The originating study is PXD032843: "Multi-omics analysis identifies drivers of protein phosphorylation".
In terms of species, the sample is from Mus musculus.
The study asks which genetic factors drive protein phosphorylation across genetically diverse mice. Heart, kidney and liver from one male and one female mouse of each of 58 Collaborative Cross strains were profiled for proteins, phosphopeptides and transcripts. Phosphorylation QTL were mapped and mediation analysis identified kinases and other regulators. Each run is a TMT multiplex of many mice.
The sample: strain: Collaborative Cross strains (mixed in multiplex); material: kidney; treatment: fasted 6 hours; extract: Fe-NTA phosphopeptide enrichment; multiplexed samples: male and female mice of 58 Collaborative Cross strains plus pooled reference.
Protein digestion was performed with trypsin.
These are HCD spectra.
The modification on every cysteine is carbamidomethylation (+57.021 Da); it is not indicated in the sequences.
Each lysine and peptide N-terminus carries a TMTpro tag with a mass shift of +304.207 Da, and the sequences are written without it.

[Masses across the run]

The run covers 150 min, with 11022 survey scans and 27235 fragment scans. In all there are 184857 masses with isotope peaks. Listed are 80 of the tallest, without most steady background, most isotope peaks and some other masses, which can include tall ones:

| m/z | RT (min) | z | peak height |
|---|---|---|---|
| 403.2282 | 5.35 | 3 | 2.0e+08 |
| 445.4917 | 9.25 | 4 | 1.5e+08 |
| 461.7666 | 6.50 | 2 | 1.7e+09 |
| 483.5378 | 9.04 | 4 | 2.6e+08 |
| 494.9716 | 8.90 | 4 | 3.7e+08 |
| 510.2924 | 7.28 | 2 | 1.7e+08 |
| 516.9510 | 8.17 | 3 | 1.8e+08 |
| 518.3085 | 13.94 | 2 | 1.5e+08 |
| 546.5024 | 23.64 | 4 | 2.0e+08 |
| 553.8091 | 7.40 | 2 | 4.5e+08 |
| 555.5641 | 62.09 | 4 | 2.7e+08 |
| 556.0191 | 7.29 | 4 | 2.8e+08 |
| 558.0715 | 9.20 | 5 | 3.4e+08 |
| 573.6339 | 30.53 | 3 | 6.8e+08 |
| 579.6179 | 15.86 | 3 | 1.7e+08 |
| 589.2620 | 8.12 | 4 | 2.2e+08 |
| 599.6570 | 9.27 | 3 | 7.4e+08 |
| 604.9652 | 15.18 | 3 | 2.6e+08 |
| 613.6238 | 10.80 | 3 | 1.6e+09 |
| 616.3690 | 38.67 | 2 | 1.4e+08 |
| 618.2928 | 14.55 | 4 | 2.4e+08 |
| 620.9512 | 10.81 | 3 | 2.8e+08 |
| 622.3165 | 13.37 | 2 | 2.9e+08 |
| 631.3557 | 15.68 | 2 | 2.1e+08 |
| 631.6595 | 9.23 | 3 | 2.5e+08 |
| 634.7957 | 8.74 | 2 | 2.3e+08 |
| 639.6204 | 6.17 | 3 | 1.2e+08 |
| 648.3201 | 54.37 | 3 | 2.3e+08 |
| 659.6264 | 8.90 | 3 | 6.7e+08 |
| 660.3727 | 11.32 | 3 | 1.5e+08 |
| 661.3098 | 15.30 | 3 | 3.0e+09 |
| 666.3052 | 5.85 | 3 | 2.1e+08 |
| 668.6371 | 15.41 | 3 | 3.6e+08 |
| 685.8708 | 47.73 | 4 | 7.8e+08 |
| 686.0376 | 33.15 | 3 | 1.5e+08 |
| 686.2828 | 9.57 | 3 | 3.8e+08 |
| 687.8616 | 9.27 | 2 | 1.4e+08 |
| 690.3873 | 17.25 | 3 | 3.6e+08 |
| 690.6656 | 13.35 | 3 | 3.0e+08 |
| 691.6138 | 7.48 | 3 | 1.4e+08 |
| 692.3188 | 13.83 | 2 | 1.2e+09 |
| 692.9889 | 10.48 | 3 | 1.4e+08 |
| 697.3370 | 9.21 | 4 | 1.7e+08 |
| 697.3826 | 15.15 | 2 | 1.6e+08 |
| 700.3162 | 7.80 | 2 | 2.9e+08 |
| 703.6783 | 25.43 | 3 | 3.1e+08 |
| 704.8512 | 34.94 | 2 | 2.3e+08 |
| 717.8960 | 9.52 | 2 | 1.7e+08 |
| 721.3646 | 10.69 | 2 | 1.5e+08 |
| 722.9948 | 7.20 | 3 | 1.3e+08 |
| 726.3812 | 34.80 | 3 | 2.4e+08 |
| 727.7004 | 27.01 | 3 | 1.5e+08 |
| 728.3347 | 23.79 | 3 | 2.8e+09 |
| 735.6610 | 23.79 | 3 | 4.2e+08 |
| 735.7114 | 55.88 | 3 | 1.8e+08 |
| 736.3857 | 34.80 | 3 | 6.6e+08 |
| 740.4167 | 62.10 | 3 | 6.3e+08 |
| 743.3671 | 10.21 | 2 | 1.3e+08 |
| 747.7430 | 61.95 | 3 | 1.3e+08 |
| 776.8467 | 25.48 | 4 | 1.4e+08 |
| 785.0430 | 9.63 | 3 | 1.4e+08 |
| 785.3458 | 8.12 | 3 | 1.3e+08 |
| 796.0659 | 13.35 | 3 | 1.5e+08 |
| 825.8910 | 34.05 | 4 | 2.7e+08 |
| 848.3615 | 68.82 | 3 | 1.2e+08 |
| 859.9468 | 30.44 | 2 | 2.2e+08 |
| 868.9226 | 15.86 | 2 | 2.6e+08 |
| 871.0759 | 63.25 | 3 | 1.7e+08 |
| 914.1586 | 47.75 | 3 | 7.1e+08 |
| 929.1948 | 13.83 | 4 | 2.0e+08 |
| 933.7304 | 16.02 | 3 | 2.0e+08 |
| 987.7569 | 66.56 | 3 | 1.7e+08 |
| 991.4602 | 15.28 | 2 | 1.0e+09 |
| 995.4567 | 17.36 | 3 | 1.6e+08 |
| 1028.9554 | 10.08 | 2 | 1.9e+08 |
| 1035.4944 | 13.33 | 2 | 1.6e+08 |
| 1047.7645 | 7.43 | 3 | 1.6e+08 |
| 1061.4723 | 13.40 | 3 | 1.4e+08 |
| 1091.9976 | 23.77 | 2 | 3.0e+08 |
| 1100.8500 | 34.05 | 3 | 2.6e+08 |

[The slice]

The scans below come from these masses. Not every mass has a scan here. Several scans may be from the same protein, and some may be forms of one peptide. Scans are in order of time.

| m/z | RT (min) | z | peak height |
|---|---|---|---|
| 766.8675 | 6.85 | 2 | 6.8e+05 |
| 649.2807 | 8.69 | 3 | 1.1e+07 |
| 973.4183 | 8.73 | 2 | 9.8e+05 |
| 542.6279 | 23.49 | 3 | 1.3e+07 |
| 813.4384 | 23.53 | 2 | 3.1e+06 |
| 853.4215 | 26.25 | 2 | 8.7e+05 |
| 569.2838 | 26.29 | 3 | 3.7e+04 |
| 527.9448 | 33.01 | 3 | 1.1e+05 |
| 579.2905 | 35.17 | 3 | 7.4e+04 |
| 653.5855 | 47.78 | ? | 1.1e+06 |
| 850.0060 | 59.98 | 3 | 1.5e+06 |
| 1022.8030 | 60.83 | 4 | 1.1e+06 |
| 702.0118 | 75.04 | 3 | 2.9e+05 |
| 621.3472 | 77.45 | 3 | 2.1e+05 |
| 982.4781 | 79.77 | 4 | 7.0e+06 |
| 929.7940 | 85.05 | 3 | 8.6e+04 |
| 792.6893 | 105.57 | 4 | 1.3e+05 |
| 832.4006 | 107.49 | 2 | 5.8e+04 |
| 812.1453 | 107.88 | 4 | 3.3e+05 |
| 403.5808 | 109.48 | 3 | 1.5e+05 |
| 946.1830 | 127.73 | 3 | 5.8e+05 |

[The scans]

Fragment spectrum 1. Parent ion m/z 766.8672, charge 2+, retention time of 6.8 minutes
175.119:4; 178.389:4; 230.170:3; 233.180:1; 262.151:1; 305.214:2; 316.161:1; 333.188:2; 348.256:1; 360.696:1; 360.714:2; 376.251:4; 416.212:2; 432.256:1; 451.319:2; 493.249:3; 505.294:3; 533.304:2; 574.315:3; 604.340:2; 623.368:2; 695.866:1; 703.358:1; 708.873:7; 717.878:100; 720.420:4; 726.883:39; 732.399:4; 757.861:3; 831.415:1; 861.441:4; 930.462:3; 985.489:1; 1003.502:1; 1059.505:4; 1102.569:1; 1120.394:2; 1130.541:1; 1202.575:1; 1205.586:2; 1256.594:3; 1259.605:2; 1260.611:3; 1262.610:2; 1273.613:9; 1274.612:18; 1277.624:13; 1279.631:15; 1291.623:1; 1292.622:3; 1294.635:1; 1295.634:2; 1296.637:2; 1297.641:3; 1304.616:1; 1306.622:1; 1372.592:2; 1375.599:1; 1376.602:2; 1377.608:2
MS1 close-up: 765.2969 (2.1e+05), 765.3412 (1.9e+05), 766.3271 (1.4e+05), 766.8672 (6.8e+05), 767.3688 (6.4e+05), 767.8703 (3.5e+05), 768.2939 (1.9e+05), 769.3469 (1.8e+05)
Match: VEAPNSS[Phospho]TTSR
Certainty: speculative, 15%
Lower-ranked matches: VEAPNS[Phospho]STTSR [speculative, 15%]; VEAPNSSTT[Phospho]SR [speculative, 5%]; VEAPNSST[Phospho]TSR [speculative, 5%]
The fragments leave the site open.
From: Cytosolic 5'-nucleotidase 1B (Nt5c1b, Q91YE9), if the peptide is right
Assignments for the leading candidate: 717.878: precursor-H3PO4++; 175.119: y1; 757.861: precursor-H2O++; 1260.611: b10-H3PO4; 604.340: b3; 416.212: y8-H3PO4++; 305.214: intact tag; 831.415: y8-H3PO4; 262.151: y2

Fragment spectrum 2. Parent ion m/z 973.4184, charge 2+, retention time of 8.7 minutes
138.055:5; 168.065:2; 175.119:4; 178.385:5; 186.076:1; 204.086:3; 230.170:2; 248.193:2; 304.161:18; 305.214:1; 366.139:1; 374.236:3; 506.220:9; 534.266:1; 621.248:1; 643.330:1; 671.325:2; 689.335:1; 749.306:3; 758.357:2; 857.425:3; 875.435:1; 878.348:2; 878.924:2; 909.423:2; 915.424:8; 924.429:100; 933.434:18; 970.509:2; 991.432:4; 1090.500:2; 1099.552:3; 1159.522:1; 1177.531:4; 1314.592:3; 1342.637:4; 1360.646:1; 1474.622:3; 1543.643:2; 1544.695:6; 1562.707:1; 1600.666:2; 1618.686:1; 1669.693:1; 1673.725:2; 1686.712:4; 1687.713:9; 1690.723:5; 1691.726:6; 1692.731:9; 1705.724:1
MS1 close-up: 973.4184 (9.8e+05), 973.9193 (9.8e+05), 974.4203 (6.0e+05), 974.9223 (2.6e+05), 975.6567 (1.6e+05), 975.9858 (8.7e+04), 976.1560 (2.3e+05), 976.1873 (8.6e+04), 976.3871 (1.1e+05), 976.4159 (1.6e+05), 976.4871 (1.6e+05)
Match: S[Phospho]CHSVLEQDSDER
Certainty: firm, 99%
From: Isoform 7 of Dystonin (Dst, Q91ZU6-8) (or a close relative)
Assignments: 924.429: precursor-H3PO4++; 304.161: y2; 506.220: y4; 1544.695: b11-H3PO4; 1177.531: y10; 991.432: y8; 1342.637: b9-H3PO4; 175.119: y1; 857.425: b5-H3PO4; 749.306: y6; 1099.552: b7-H3PO4; 1314.592: y11; 1474.622: y12; 970.509: b6-H3PO4; 878.348: y7; 671.325: b3-H3PO4; 1090.500: y9; 1673.725: b12-H3PO4; 758.357: b4-H3PO4; 534.266: b2-H3PO4; 621.248: y5; 305.214: intact tag; 1159.522: y10-H2O

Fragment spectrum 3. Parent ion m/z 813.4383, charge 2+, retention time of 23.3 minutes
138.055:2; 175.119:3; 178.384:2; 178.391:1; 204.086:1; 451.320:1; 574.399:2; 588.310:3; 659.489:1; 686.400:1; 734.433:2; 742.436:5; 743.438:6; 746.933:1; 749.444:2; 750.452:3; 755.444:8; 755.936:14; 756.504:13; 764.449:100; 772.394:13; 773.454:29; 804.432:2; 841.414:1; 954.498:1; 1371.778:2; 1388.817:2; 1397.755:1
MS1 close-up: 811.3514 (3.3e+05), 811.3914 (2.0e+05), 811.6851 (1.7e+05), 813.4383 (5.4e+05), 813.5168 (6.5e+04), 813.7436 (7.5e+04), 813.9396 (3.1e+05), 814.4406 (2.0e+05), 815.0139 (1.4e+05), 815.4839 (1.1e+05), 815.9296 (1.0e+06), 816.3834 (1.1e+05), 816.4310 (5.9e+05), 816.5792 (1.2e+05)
Match: LRLS[Phospho]PSPTSQR
Certainty: firm, 98%
From: Prelamin-A/C (Lmna, P48678)
Assignments: 764.449: precursor-H3PO4++; 772.394: y7; 756.504: b4-H3PO4; 175.119: y1; 588.310: y5; 804.432: precursor-H2O++; 574.399: b2; 954.498: y9-H3PO4; 659.489: a3; 841.414: y8-H3PO4

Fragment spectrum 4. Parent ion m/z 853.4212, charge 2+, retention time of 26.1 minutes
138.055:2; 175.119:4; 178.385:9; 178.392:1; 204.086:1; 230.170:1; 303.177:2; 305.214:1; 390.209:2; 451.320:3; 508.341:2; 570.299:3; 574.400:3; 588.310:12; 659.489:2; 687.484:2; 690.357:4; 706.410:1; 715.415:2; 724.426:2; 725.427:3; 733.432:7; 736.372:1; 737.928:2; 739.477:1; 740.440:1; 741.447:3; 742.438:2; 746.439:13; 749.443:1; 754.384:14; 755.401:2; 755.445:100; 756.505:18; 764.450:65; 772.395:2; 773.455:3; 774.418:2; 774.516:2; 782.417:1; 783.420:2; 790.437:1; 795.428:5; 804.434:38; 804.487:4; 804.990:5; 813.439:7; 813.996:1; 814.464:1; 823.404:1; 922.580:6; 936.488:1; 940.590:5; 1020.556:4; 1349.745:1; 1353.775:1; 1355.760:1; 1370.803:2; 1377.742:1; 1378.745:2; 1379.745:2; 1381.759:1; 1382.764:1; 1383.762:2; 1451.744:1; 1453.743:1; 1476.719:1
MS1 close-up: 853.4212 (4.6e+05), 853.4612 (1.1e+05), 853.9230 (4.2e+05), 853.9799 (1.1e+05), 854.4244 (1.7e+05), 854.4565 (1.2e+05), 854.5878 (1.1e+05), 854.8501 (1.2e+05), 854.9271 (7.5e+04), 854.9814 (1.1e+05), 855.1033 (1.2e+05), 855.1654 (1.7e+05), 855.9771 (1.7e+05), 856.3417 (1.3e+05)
Compared with scan 3, the neutral mass is about 79.97 Da heavier. Recurring here: that scan's b2, y1 and y5.
Match: LRLS[Phospho]PS[Phospho]PTSQR
Certainty: good, 95%
From: Prelamin-A/C (Lmna, P48678)
Assignments: 804.434: precursor-H3PO4++; 756.505: b4-H3PO4; 754.384: y7-H3PO4; 588.310: y5; 175.119: y1; 1020.556: b6-H3PO4; 574.400: b2; 570.299: y5-H2O; 390.209: y3; 303.177: y2; 687.484: b3; 659.489: a3; 305.214: intact tag

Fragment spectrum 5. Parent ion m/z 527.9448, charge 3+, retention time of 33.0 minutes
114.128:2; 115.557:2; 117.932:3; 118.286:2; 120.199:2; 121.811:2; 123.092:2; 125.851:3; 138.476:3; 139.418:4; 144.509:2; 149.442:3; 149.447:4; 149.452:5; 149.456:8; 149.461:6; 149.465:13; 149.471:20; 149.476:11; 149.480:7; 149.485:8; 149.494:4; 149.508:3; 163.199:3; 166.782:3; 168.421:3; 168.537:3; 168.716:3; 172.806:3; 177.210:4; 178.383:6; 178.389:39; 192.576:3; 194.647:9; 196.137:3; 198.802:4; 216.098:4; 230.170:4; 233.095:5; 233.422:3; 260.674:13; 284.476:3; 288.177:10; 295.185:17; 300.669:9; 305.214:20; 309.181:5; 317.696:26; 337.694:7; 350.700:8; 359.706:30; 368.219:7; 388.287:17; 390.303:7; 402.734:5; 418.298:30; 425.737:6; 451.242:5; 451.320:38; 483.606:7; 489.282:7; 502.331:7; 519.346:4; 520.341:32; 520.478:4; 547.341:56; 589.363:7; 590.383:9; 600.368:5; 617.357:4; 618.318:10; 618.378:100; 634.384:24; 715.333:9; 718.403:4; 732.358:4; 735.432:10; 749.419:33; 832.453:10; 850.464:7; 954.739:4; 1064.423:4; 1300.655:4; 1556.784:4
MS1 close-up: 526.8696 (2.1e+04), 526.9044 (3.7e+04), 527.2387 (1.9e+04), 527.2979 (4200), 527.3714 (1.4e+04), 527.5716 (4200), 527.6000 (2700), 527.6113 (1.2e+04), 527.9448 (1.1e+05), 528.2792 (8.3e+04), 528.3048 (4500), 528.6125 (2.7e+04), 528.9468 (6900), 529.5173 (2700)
Match: LEAMTNS[Phospho]K
Certainty: firm, 99%
From: Vinculin (Vcl, Q64727)
Assignments: 618.378: b3; 547.341: b2; 451.320: y1; 749.419: b4; 520.341: y2-H3PO4; 418.298: b1; 317.696: y3-H3PO4++; 634.384: y3-H3PO4; 305.214: intact tag; 260.674: y2-H3PO4++; 618.318: y2; 735.432: y4-H3PO4; 832.453: b5-H2O; 715.333: y3-NH3; 590.383: a3; 390.303: a1; 850.464: b5; 368.219: y4-H3PO4++; 600.368: b3-H2O; 233.095: int(MT); 732.358: y3; 216.098: int(TN); 519.346: a2

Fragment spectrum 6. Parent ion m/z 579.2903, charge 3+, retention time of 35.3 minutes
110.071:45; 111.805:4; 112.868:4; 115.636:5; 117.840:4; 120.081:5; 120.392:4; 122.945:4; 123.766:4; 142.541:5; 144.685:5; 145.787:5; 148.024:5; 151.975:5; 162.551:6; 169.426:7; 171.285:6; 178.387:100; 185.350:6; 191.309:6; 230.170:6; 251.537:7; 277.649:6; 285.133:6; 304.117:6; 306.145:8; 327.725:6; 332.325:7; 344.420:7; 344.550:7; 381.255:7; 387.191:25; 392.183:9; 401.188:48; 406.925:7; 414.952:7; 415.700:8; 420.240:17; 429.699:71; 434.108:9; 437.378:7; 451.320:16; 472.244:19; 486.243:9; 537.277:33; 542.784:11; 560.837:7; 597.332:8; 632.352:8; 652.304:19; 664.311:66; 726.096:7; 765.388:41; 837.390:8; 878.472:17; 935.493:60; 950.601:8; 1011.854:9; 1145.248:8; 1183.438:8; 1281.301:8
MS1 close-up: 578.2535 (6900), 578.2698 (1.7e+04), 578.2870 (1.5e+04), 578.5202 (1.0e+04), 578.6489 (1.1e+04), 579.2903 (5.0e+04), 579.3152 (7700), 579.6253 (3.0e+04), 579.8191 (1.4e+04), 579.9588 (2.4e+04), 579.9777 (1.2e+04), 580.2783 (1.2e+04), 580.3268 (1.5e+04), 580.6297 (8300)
Match: DEDHGILDQFSR
Certainty: firm, 99%
From: PALM2-AKAP2 fusion protein (Pakap, O54931)
Assignments: 429.699: b5++; 664.311: b3; 935.493: y8; 401.188: b4++; 110.071: immonium H; 765.388: y6; 537.277: y4; 652.304: y5; 878.472: y7; 420.240: b1; 542.784: b7++; 486.243: b6++; 120.081: immonium F

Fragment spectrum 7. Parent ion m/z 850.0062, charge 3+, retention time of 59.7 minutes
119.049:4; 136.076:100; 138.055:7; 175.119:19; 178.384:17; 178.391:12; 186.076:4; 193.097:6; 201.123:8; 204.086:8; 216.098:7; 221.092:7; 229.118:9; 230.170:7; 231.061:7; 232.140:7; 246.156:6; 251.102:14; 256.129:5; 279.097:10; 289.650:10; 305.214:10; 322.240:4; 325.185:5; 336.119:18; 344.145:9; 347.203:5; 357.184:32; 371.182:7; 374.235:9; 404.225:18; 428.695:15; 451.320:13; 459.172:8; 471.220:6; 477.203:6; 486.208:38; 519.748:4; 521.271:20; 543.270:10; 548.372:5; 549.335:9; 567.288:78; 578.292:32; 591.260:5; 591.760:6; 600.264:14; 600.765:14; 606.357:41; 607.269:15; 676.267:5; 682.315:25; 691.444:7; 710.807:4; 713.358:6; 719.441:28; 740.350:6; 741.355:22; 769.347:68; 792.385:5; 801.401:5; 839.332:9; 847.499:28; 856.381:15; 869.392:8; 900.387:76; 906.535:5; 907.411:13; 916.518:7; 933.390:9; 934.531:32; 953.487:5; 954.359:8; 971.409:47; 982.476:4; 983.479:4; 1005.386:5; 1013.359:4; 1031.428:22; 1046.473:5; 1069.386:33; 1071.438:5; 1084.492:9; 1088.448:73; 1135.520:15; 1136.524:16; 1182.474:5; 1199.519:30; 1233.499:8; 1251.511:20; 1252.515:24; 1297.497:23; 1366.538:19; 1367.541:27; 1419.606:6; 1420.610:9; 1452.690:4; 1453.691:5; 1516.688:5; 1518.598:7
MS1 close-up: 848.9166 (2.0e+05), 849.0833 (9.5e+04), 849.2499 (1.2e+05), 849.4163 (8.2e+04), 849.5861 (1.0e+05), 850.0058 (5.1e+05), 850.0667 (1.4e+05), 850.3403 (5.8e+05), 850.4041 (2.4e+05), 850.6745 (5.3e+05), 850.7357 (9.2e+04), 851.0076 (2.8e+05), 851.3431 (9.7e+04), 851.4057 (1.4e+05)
Match: S[Phospho]M[Oxidation]GYDDLDYGMMSDYGTAR
Certainty: firm, 99%
From: Catenin delta-1 (Ctnnd1, P30999)
Assignments: 136.076: immonium Y; 567.288: y5; 900.387: y8; 1088.448: y10; 769.347: y7; 971.409: b6-H3PO4; 1069.386: b6; 578.292: b3-H3PO4; 1199.519: b8-H3PO4; 1367.541: y12 M+1; 682.315: y6; 1252.515: y11 M+1; 1297.497: b8; 1031.428: y9; 741.355: b4-H3PO4; 1251.511: y11; 521.271: b2-H3PO4; 175.119: y1; 1366.538: y12; 404.225: y4; 336.119: int(GYD); 856.381: b5-H3PO4; 251.102: int(YD-CO); 305.214: intact tag; 279.097: int(YD); 1084.492: b7-H3PO4; 1420.610: b10-H3PO4 M+1; 344.145: int(DDL); 229.118: int(DL); 839.332: b4; 459.172: int(DDLD); 954.359: b5; 201.123: int(DL-CO); 1233.499: y11-H2O; 221.092: int(GY); 231.061: int(DD); 246.156: y2; 1419.606: b10-H3PO4; 193.097: int(GY-CO); 1182.474: b7; 1005.386: b6-CH4SO; 676.267: b3; 347.203: y3

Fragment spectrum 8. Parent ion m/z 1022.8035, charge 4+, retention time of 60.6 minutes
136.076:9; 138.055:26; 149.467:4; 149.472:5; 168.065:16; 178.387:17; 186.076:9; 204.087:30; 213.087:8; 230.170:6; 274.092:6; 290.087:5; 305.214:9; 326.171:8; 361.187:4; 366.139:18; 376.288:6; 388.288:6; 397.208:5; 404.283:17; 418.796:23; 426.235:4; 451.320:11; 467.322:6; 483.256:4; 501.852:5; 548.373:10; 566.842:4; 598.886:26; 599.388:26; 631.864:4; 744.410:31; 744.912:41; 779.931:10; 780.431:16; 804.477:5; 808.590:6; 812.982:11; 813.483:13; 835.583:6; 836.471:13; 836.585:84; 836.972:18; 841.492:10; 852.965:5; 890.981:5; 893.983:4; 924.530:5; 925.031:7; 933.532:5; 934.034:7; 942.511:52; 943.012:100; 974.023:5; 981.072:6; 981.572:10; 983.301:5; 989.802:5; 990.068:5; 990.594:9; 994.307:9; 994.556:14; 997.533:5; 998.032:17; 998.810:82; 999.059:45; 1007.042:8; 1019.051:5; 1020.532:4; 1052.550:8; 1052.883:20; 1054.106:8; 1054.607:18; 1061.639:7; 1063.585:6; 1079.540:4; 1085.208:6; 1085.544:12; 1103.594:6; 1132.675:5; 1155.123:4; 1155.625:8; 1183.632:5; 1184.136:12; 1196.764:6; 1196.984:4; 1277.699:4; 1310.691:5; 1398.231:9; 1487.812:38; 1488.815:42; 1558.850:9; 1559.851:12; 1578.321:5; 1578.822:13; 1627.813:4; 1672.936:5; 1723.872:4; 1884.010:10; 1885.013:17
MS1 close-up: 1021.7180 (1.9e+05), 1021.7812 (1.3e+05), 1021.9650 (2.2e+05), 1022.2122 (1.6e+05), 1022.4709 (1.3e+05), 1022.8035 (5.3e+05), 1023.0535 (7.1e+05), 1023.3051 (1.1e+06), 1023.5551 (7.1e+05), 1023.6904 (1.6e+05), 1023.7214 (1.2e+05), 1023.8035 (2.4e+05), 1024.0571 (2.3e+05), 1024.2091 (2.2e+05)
Match: VKPPPS[Phospho]PTTEGPSLQPDLAPEEAAGTQRPK
Certainty: firm, 98%
From: PALM2-AKAP2 fusion protein (Pakap, O54931)
Assignments: 943.012: y15++ M+1; 836.585: b2; 942.511: y15++; 1488.815: y11 M+1; 744.912: y11++ M+1; 1487.812: y11; 744.410: y11++; 599.388: b6-H3PO4++ M+1; 598.886: b6-H3PO4++; 418.796: b2++; 836.972: y13++ M+1; 1054.607: b15-H3PO4++ M+1; 1885.013: y15 M+1; 998.032: y16-NH3++; 404.283: b1; 780.431: y12++ M+1; 813.483: b10-H3PO4++ M+1; 1578.822: b25++ M+1; 836.471: y13++; 1184.136: y20++ M+1; 1559.851: y12 M+1; 812.982: b10-H3PO4++; 451.320: y1; 841.492: b11-H3PO4++; 1884.010: y15; 548.373: y2; 779.931: y12++; 305.214: intact tag; 1558.850: y12; 990.594: y6; 1054.106: b15-H3PO4++; 1155.625: y19++ M+1; 326.171: int(PDL); 1061.639: y7; 934.034: b13-H3PO4++ M+1; 376.288: a1; 467.322: b3++; 1196.764: b6-H3PO4; 808.590: a2; 990.068: b14-H3PO4++; 397.208: int(PDLA); 1132.675: y8; 1183.632: y20++; 1578.321: b25++; 852.965: b10-H2O++; 997.533: y16-H2O++; 933.532: b13-H3PO4++; 426.235: int(PSLQ); 566.842: y8++; 893.983: y14++; 1155.123: y19++

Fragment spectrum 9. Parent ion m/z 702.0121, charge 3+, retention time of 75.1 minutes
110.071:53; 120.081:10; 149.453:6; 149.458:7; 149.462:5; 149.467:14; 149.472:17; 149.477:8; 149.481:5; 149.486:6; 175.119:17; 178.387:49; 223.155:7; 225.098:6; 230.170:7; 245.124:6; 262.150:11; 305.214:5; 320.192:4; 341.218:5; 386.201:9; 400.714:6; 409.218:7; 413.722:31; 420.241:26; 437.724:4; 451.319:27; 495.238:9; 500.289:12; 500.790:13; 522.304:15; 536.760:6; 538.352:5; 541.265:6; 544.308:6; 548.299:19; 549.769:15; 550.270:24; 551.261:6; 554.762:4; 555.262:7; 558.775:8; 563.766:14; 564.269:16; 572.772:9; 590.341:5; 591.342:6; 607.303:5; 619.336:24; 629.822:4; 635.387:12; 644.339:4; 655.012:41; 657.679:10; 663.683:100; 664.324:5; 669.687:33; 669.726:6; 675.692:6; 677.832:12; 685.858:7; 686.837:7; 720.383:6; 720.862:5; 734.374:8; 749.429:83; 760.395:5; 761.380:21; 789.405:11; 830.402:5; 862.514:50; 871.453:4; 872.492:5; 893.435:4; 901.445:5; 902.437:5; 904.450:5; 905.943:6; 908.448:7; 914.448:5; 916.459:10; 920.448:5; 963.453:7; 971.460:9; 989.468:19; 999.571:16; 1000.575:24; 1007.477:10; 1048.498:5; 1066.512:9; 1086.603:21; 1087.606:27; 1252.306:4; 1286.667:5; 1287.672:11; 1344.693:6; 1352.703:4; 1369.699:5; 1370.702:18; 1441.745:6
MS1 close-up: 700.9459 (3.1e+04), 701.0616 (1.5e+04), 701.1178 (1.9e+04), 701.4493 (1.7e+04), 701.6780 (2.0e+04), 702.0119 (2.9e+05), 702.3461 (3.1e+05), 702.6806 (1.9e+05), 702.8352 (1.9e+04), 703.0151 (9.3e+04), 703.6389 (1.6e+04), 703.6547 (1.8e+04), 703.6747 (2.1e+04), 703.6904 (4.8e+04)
Match: DQATS[Phospho]MSHINLLFSR
Certainty: good, 95%
From: Family with sequence similarity 171, member A1 (Fam171a1, A2ATK9)
Assignments: 749.429: y6; 110.071: immonium H; 862.514: y7; 1087.606: y9 M+1; 420.241: b1; 619.336: b3; 1086.603: y9; 548.299: b2; 175.119: y1; 999.571: y8; 522.304: y4; 500.790: y8++ M+1; 500.289: y8++; 635.387: y5; 262.150: y2; 789.405: b5-H3PO4; 120.081: immonium F; 1007.477: b7-H3PO4; 572.772: b8-H3PO4++; 409.218: y3; 720.383: b4; 245.124: y2-NH3; 591.342: a3; 341.218: int(INL); 920.448: b6-H3PO4; 305.214: intact tag; 1286.667: y11-H3PO4

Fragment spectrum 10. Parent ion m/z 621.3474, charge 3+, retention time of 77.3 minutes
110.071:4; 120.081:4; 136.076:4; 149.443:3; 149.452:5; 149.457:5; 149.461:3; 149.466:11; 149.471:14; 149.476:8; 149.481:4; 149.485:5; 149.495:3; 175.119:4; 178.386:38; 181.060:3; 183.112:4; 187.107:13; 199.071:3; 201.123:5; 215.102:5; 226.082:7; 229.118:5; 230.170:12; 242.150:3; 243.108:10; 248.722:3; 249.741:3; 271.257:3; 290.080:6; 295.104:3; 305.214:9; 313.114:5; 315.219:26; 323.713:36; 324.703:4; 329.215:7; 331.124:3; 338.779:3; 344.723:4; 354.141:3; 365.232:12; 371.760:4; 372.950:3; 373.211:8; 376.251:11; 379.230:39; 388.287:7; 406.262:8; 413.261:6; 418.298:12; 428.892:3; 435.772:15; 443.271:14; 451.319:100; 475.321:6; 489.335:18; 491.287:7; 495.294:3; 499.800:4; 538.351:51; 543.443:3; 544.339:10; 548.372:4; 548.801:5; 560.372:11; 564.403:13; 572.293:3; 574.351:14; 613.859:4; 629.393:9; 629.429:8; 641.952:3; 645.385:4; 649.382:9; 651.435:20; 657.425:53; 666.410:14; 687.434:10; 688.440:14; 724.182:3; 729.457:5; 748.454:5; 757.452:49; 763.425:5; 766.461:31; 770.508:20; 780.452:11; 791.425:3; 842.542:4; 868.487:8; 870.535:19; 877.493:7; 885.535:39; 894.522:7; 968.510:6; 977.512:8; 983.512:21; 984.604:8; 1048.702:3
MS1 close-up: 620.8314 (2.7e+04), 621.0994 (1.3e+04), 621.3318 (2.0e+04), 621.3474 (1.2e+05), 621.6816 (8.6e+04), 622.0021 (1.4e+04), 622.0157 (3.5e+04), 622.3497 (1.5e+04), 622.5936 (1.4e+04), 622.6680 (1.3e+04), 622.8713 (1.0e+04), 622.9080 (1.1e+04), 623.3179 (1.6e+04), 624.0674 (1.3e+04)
Match: ALAS[Phospho]QLQDSLK
Certainty: firm, 99%
From: Vinculin (Vcl, Q64727)
Assignments: 451.319: y1; 757.452: b5-H3PO4; 766.461: y4; 651.435: y3; 870.535: b6-H3PO4; 489.335: b2; 564.403: y2; 560.372: b3; 376.251: b1; 305.214: intact tag; 629.393: b4-H3PO4; 894.522: y5; 877.493: y5-NH3; 968.510: b6; 748.454: y4-H2O; 313.114: int(QDS-H2O); 331.124: int(QDS)

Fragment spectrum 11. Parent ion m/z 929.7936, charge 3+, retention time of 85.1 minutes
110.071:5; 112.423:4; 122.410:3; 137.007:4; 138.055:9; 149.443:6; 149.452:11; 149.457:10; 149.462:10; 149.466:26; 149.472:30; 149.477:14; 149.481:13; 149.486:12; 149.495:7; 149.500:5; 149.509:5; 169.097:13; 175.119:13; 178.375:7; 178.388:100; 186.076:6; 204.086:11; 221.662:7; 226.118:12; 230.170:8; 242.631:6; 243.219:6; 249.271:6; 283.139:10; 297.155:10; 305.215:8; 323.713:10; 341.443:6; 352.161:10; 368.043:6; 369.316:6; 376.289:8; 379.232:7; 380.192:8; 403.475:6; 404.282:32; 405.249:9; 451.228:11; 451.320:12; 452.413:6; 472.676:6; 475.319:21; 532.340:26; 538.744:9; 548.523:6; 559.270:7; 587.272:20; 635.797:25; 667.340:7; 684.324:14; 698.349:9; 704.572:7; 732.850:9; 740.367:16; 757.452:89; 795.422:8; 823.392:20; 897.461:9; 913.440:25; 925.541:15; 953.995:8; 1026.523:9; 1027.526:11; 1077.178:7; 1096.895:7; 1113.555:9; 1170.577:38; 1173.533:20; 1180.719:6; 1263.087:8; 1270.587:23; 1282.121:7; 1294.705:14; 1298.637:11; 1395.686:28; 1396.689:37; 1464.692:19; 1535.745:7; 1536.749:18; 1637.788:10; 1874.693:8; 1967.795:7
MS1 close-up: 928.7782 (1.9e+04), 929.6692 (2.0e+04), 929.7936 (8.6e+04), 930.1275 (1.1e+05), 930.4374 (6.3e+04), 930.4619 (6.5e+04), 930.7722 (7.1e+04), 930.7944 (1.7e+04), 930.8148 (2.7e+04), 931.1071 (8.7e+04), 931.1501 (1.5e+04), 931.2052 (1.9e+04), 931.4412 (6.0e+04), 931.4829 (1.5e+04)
Match: VAGPQPAQTGT[Phospho]PQGSLGEYLFER
Certainty: good, 85%
Lower-ranked matches: VAGPQPAQT[Phospho]GTPQGSLGEYLFER [speculative, 10%]
The fragments leave the site open.
From: Ferritin (Ftl2, Q3ULW5)
Assignments for the leading candidate: 757.452: b5; 1170.577: y10; 1396.689: y12 M+1; 404.282: b1; 1395.686: y12; 532.340: b3; 913.440: y7; 475.319: b2; 925.541: b7; 1294.705: b11-H3PO4; 175.119: y1; 226.118: y3++; 1027.526: y8 M+1; 1298.637: y11; 451.228: y3; 283.139: int(GPQ); 297.155: int(QPA); 1026.523: y8; 698.349: y12++; 1113.555: y9; 380.192: int(GPQP); 305.215: intact tag; 376.289: a1; 1535.745: y14-H3PO4

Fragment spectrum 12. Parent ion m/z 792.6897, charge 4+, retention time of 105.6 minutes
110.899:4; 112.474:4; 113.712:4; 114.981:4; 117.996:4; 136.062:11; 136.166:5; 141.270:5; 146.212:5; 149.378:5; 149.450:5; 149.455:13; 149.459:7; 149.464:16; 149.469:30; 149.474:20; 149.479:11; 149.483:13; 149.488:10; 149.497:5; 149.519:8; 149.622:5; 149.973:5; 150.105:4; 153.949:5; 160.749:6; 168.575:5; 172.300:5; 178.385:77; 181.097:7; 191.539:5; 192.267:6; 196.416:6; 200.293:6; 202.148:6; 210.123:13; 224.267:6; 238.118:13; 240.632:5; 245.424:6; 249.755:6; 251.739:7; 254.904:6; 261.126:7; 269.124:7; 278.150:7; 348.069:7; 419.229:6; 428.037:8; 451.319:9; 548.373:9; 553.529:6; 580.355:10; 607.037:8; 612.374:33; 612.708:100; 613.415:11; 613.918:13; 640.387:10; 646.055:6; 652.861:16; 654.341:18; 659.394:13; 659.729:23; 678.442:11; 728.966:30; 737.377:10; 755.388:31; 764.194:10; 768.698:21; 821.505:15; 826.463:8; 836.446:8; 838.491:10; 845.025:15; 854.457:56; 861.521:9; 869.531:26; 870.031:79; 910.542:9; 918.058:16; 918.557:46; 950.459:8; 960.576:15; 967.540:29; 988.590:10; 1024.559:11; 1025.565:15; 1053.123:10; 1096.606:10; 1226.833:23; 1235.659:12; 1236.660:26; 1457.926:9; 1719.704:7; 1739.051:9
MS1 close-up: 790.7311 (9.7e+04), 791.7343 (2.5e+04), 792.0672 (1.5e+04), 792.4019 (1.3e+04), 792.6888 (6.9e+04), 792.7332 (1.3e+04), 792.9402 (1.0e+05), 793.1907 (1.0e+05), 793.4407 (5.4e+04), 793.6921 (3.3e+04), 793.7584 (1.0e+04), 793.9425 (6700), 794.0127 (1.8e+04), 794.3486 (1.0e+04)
Match: SFDTVIGAGT[Phospho]PPGQTEPLLVVRPK
Certainty: good, 90%
From: Pecanex-like protein 3 (Pcnx3, Q8VI59)
Assignments: 854.457: b5; 612.374: y14+++; 755.388: b4; 967.540: b6; 869.531: y13++; 654.341: b3; 918.058: y14++; 613.918: y8++ M+1; 1235.659: b10-H3PO4; 1024.559: b7; 613.415: y8++; 737.377: b4-H2O; 451.319: y1; 548.373: y2; 826.463: a5; 836.446: b5-H2O

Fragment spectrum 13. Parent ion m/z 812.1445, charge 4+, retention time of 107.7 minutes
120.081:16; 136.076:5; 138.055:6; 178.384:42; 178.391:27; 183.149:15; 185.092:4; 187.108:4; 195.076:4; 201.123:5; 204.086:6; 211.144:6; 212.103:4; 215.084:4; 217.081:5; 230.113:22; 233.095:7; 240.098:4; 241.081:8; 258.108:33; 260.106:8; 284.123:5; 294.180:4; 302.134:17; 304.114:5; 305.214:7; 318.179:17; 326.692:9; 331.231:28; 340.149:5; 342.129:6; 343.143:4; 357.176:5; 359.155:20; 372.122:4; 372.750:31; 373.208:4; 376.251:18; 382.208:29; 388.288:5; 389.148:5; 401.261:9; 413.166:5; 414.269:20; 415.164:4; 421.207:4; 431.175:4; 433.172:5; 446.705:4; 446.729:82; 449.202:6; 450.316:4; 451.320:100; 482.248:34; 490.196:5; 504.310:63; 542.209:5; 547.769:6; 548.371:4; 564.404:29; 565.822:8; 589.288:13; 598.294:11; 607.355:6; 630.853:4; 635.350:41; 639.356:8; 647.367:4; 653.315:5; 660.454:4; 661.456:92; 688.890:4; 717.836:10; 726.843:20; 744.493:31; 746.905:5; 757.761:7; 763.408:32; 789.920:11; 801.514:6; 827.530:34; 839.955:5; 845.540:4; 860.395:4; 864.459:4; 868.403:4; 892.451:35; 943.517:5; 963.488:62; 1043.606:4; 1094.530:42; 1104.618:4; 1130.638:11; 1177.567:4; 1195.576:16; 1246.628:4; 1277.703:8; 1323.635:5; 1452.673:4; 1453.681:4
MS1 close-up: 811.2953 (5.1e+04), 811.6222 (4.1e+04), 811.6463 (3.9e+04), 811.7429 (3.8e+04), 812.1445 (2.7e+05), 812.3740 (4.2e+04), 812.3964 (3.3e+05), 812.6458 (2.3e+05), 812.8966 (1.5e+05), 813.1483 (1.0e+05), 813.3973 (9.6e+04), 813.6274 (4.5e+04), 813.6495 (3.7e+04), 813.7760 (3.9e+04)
Match: AQMQEAMTQEVSDVFSDTTT[Phospho]PIK
Certainty: firm, 98%
From: Vinculin (Vcl, Q64727)
Assignments: 451.320: y1; 661.456: y3; 504.310: b2; 963.488: b6; 1094.530: b7; 635.350: b3; 892.451: b5; 258.108: int(QE); 763.408: b4; 372.750: y4-H3PO4++; 744.493: y4-H3PO4; 564.404: y2; 331.231: y3++; 230.113: int(TQ); 359.155: int(TQE); 376.251: b1; 302.134: int(VSD); 1195.576: b8; 120.081: immonium F; 183.149: int(PI-CO); 260.106: int(QM); 305.214: intact tag; 233.095: int(MT); 449.202: int(SDVF); 607.355: a3; 211.144: int(PI); 389.148: int(MQE); 490.196: int(MTQE); 433.172: int(EAMT); 357.176: int(QEV); 284.123: int(VSD-H2O); 943.517: y5; 1323.635: b9; 304.114: int(SDT); 217.081: int(DT); 431.175: int(EVSD); 1453.681: b10 M+1; 845.540: y5-H3PO4; 1246.628: y8; 212.103: int(TQ-H2O); 240.098: int(QE-H2O); 864.459: a5; 215.084: int(MT-H2O); 1452.673: b10; 1177.567: y18++; 187.108: int(VS)

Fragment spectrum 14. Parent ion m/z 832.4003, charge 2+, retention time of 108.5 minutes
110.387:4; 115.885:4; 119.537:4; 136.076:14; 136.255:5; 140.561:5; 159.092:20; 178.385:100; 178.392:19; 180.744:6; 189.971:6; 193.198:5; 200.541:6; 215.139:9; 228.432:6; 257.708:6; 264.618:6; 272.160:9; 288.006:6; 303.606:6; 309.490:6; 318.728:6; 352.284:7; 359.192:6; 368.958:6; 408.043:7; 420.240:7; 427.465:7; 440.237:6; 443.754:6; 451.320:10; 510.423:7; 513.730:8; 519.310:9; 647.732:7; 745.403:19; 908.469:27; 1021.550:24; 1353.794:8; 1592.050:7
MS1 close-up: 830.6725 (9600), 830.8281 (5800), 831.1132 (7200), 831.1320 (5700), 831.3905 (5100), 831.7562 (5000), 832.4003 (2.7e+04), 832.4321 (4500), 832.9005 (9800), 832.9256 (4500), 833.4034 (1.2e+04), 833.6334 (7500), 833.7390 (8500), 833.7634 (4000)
Match: DVPEYLWSGT[Phospho]L
Certainty: tentative, 50%
Lower-ranked matches: DVPEYLWS[Phospho]GTL [tentative, 45%]
The fragments leave the site open.
From: Isoform 2 of MARVEL domain-containing protein 3 (Marveld3, Q9D956-2) (or a close relative)
Assignments for the leading candidate: 908.469: b5; 1021.550: b6; 159.092: immonium W; 745.403: b4; 136.076: immonium Y; 519.310: b2; 215.139: y2-H3PO4; 272.160: y3-H3PO4; 420.240: b1; 359.192: y4-H3PO4

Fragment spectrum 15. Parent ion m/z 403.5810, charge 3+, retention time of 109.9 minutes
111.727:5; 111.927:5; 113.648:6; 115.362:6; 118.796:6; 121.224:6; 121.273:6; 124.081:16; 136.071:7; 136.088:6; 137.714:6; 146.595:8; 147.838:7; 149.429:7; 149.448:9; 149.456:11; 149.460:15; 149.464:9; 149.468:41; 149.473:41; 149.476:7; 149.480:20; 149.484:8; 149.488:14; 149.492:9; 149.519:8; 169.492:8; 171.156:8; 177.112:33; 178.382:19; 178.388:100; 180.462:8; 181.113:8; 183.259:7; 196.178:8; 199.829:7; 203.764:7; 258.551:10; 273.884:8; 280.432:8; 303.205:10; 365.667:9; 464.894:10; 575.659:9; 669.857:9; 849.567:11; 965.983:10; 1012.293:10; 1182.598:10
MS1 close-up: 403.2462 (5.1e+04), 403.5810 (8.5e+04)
Match: no reliable match

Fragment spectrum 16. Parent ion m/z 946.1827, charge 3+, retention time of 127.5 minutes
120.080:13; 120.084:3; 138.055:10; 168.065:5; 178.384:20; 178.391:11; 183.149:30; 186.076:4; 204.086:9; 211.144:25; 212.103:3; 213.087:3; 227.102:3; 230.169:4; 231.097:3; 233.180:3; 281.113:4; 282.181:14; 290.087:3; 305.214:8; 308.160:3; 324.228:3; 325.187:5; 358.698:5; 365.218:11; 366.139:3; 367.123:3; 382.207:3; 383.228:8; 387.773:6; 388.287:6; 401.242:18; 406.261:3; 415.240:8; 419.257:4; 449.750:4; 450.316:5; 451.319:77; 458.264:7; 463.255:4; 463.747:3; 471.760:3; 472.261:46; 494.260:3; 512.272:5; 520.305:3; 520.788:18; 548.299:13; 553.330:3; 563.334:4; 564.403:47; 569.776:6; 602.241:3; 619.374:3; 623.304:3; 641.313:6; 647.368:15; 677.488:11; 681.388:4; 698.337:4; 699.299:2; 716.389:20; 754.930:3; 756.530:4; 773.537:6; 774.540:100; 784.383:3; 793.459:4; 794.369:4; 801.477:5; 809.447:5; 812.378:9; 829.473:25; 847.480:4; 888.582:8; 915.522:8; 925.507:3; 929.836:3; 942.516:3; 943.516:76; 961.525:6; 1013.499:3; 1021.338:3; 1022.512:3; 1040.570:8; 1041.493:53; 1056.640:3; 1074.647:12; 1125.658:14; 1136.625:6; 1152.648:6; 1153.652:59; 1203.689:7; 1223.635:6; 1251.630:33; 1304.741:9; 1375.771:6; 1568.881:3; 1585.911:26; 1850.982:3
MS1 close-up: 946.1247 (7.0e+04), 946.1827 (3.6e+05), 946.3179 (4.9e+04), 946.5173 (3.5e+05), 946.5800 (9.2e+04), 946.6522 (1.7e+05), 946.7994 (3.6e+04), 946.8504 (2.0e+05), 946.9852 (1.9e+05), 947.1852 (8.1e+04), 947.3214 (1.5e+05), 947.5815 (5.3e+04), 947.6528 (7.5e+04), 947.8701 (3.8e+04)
Match: NEVS[Phospho]LNPLPLATEEGNPLLK
Certainty: firm, 99%
From: Neutral amino acid transporter B(0) (Slc1a5, P51912)
Assignments: 774.540: y4; 451.319: y1; 943.516: b6-H3PO4; 1153.652: b8-H3PO4; 1041.493: b6; 564.403: y2; 1251.630: b8; 183.149: int(PL-CO); 1585.911: y12; 829.473: b5-H3PO4; 211.144: int(PL); 716.389: b4-H3PO4; 647.368: b3; 282.181: int(PLA); 548.299: b2; 1074.647: y7; 677.488: y3; 1304.741: y9; 305.214: intact tag; 1040.570: b7-H3PO4; 383.228: int(PLAT); 888.582: y5; 1203.689: y8; 641.313: int(PLATEE); 1223.635: a8; 387.773: y4++; 1375.771: y10; 512.272: int(PLATE); 325.187: int(LNP); 419.257: b1; 793.459: y12++; 756.530: y4-H2O; 231.097: int(TE); 1850.982: b15-H3PO4; 1013.499: a6; 1568.881: y12-NH3; 212.103: int(NP); 1056.640: y7-H2O; 324.228: int(LPL); 382.207: int(GNPL); 520.305: a2; 213.087: int(TE-H2O); 619.374: a3

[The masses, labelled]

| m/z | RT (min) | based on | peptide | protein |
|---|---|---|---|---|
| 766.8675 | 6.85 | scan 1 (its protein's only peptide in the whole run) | VEAPNSS[Phospho]TTSR (only a guess) | Nt5c1b, if the peptide is right (rests on one peptide) |
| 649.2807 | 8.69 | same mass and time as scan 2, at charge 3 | S[Phospho]CHSVLEQDSDER | Dst (or a close relative) |
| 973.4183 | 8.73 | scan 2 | S[Phospho]CHSVLEQDSDER | Dst (or a close relative) |
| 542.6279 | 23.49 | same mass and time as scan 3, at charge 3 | LRLS[Phospho]PSPTSQR | Lmna |
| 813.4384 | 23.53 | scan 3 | LRLS[Phospho]PSPTSQR | Lmna |
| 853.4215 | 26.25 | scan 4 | LRLS[Phospho]PS[Phospho]PTSQR | Lmna |
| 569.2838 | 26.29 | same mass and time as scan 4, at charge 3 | LRLS[Phospho]PS[Phospho]PTSQR | Lmna |
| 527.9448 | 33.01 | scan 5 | LEAMTNS[Phospho]K | Vcl |
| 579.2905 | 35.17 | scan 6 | DEDHGILDQFSR | Pakap |
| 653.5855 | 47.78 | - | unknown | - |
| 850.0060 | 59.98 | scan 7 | S[Phospho]M[Oxidation]GYDDLDYGMMSDYGTAR | Ctnnd1 |
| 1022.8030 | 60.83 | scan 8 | VKPPPS[Phospho]PTTEGPSLQPDLAPEEAAGTQRPK | Pakap |
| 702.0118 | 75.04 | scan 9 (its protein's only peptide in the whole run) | DQATS[Phospho]MSHINLLFSR | Fam171a1 (rests on one peptide) |
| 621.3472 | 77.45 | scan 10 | ALAS[Phospho]QLQDSLK | Vcl |
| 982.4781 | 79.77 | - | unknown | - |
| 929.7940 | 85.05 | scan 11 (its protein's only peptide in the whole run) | VAGPQPAQTGT[Phospho]PQGSLGEYLFER (site uncertain) | Ftl2 (rests on one peptide) |
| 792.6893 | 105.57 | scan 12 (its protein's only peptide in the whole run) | SFDTVIGAGT[Phospho]PPGQTEPLLVVRPK | Pcnx3 (rests on one peptide) |
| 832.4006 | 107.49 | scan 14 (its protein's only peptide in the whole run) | DVPEYLWSGT[Phospho]L (site uncertain) | Marveld3 (or a close relative) (rests on one peptide) |
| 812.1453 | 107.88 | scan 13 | AQMQEAMTQEVSDVFSDTTT[Phospho]PIK | Vcl |
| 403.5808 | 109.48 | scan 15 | unknown | - |
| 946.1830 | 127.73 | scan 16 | NEVS[Phospho]LNPLPLATEEGNPLLK | Slc1a5 |

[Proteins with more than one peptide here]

- Scans 5, 10 and 13: 3 peptides of Vinculin (Vcl, Q64727). These scans cover residues 374-381, 571-581 and 585-607 of its 1066 residues.
- Scans 6 and 8: 2 peptides of PALM2-AKAP2 fusion protein (Pakap, O54931). These scans cover residues 666-677 and 990-1019 of its 1089 residues.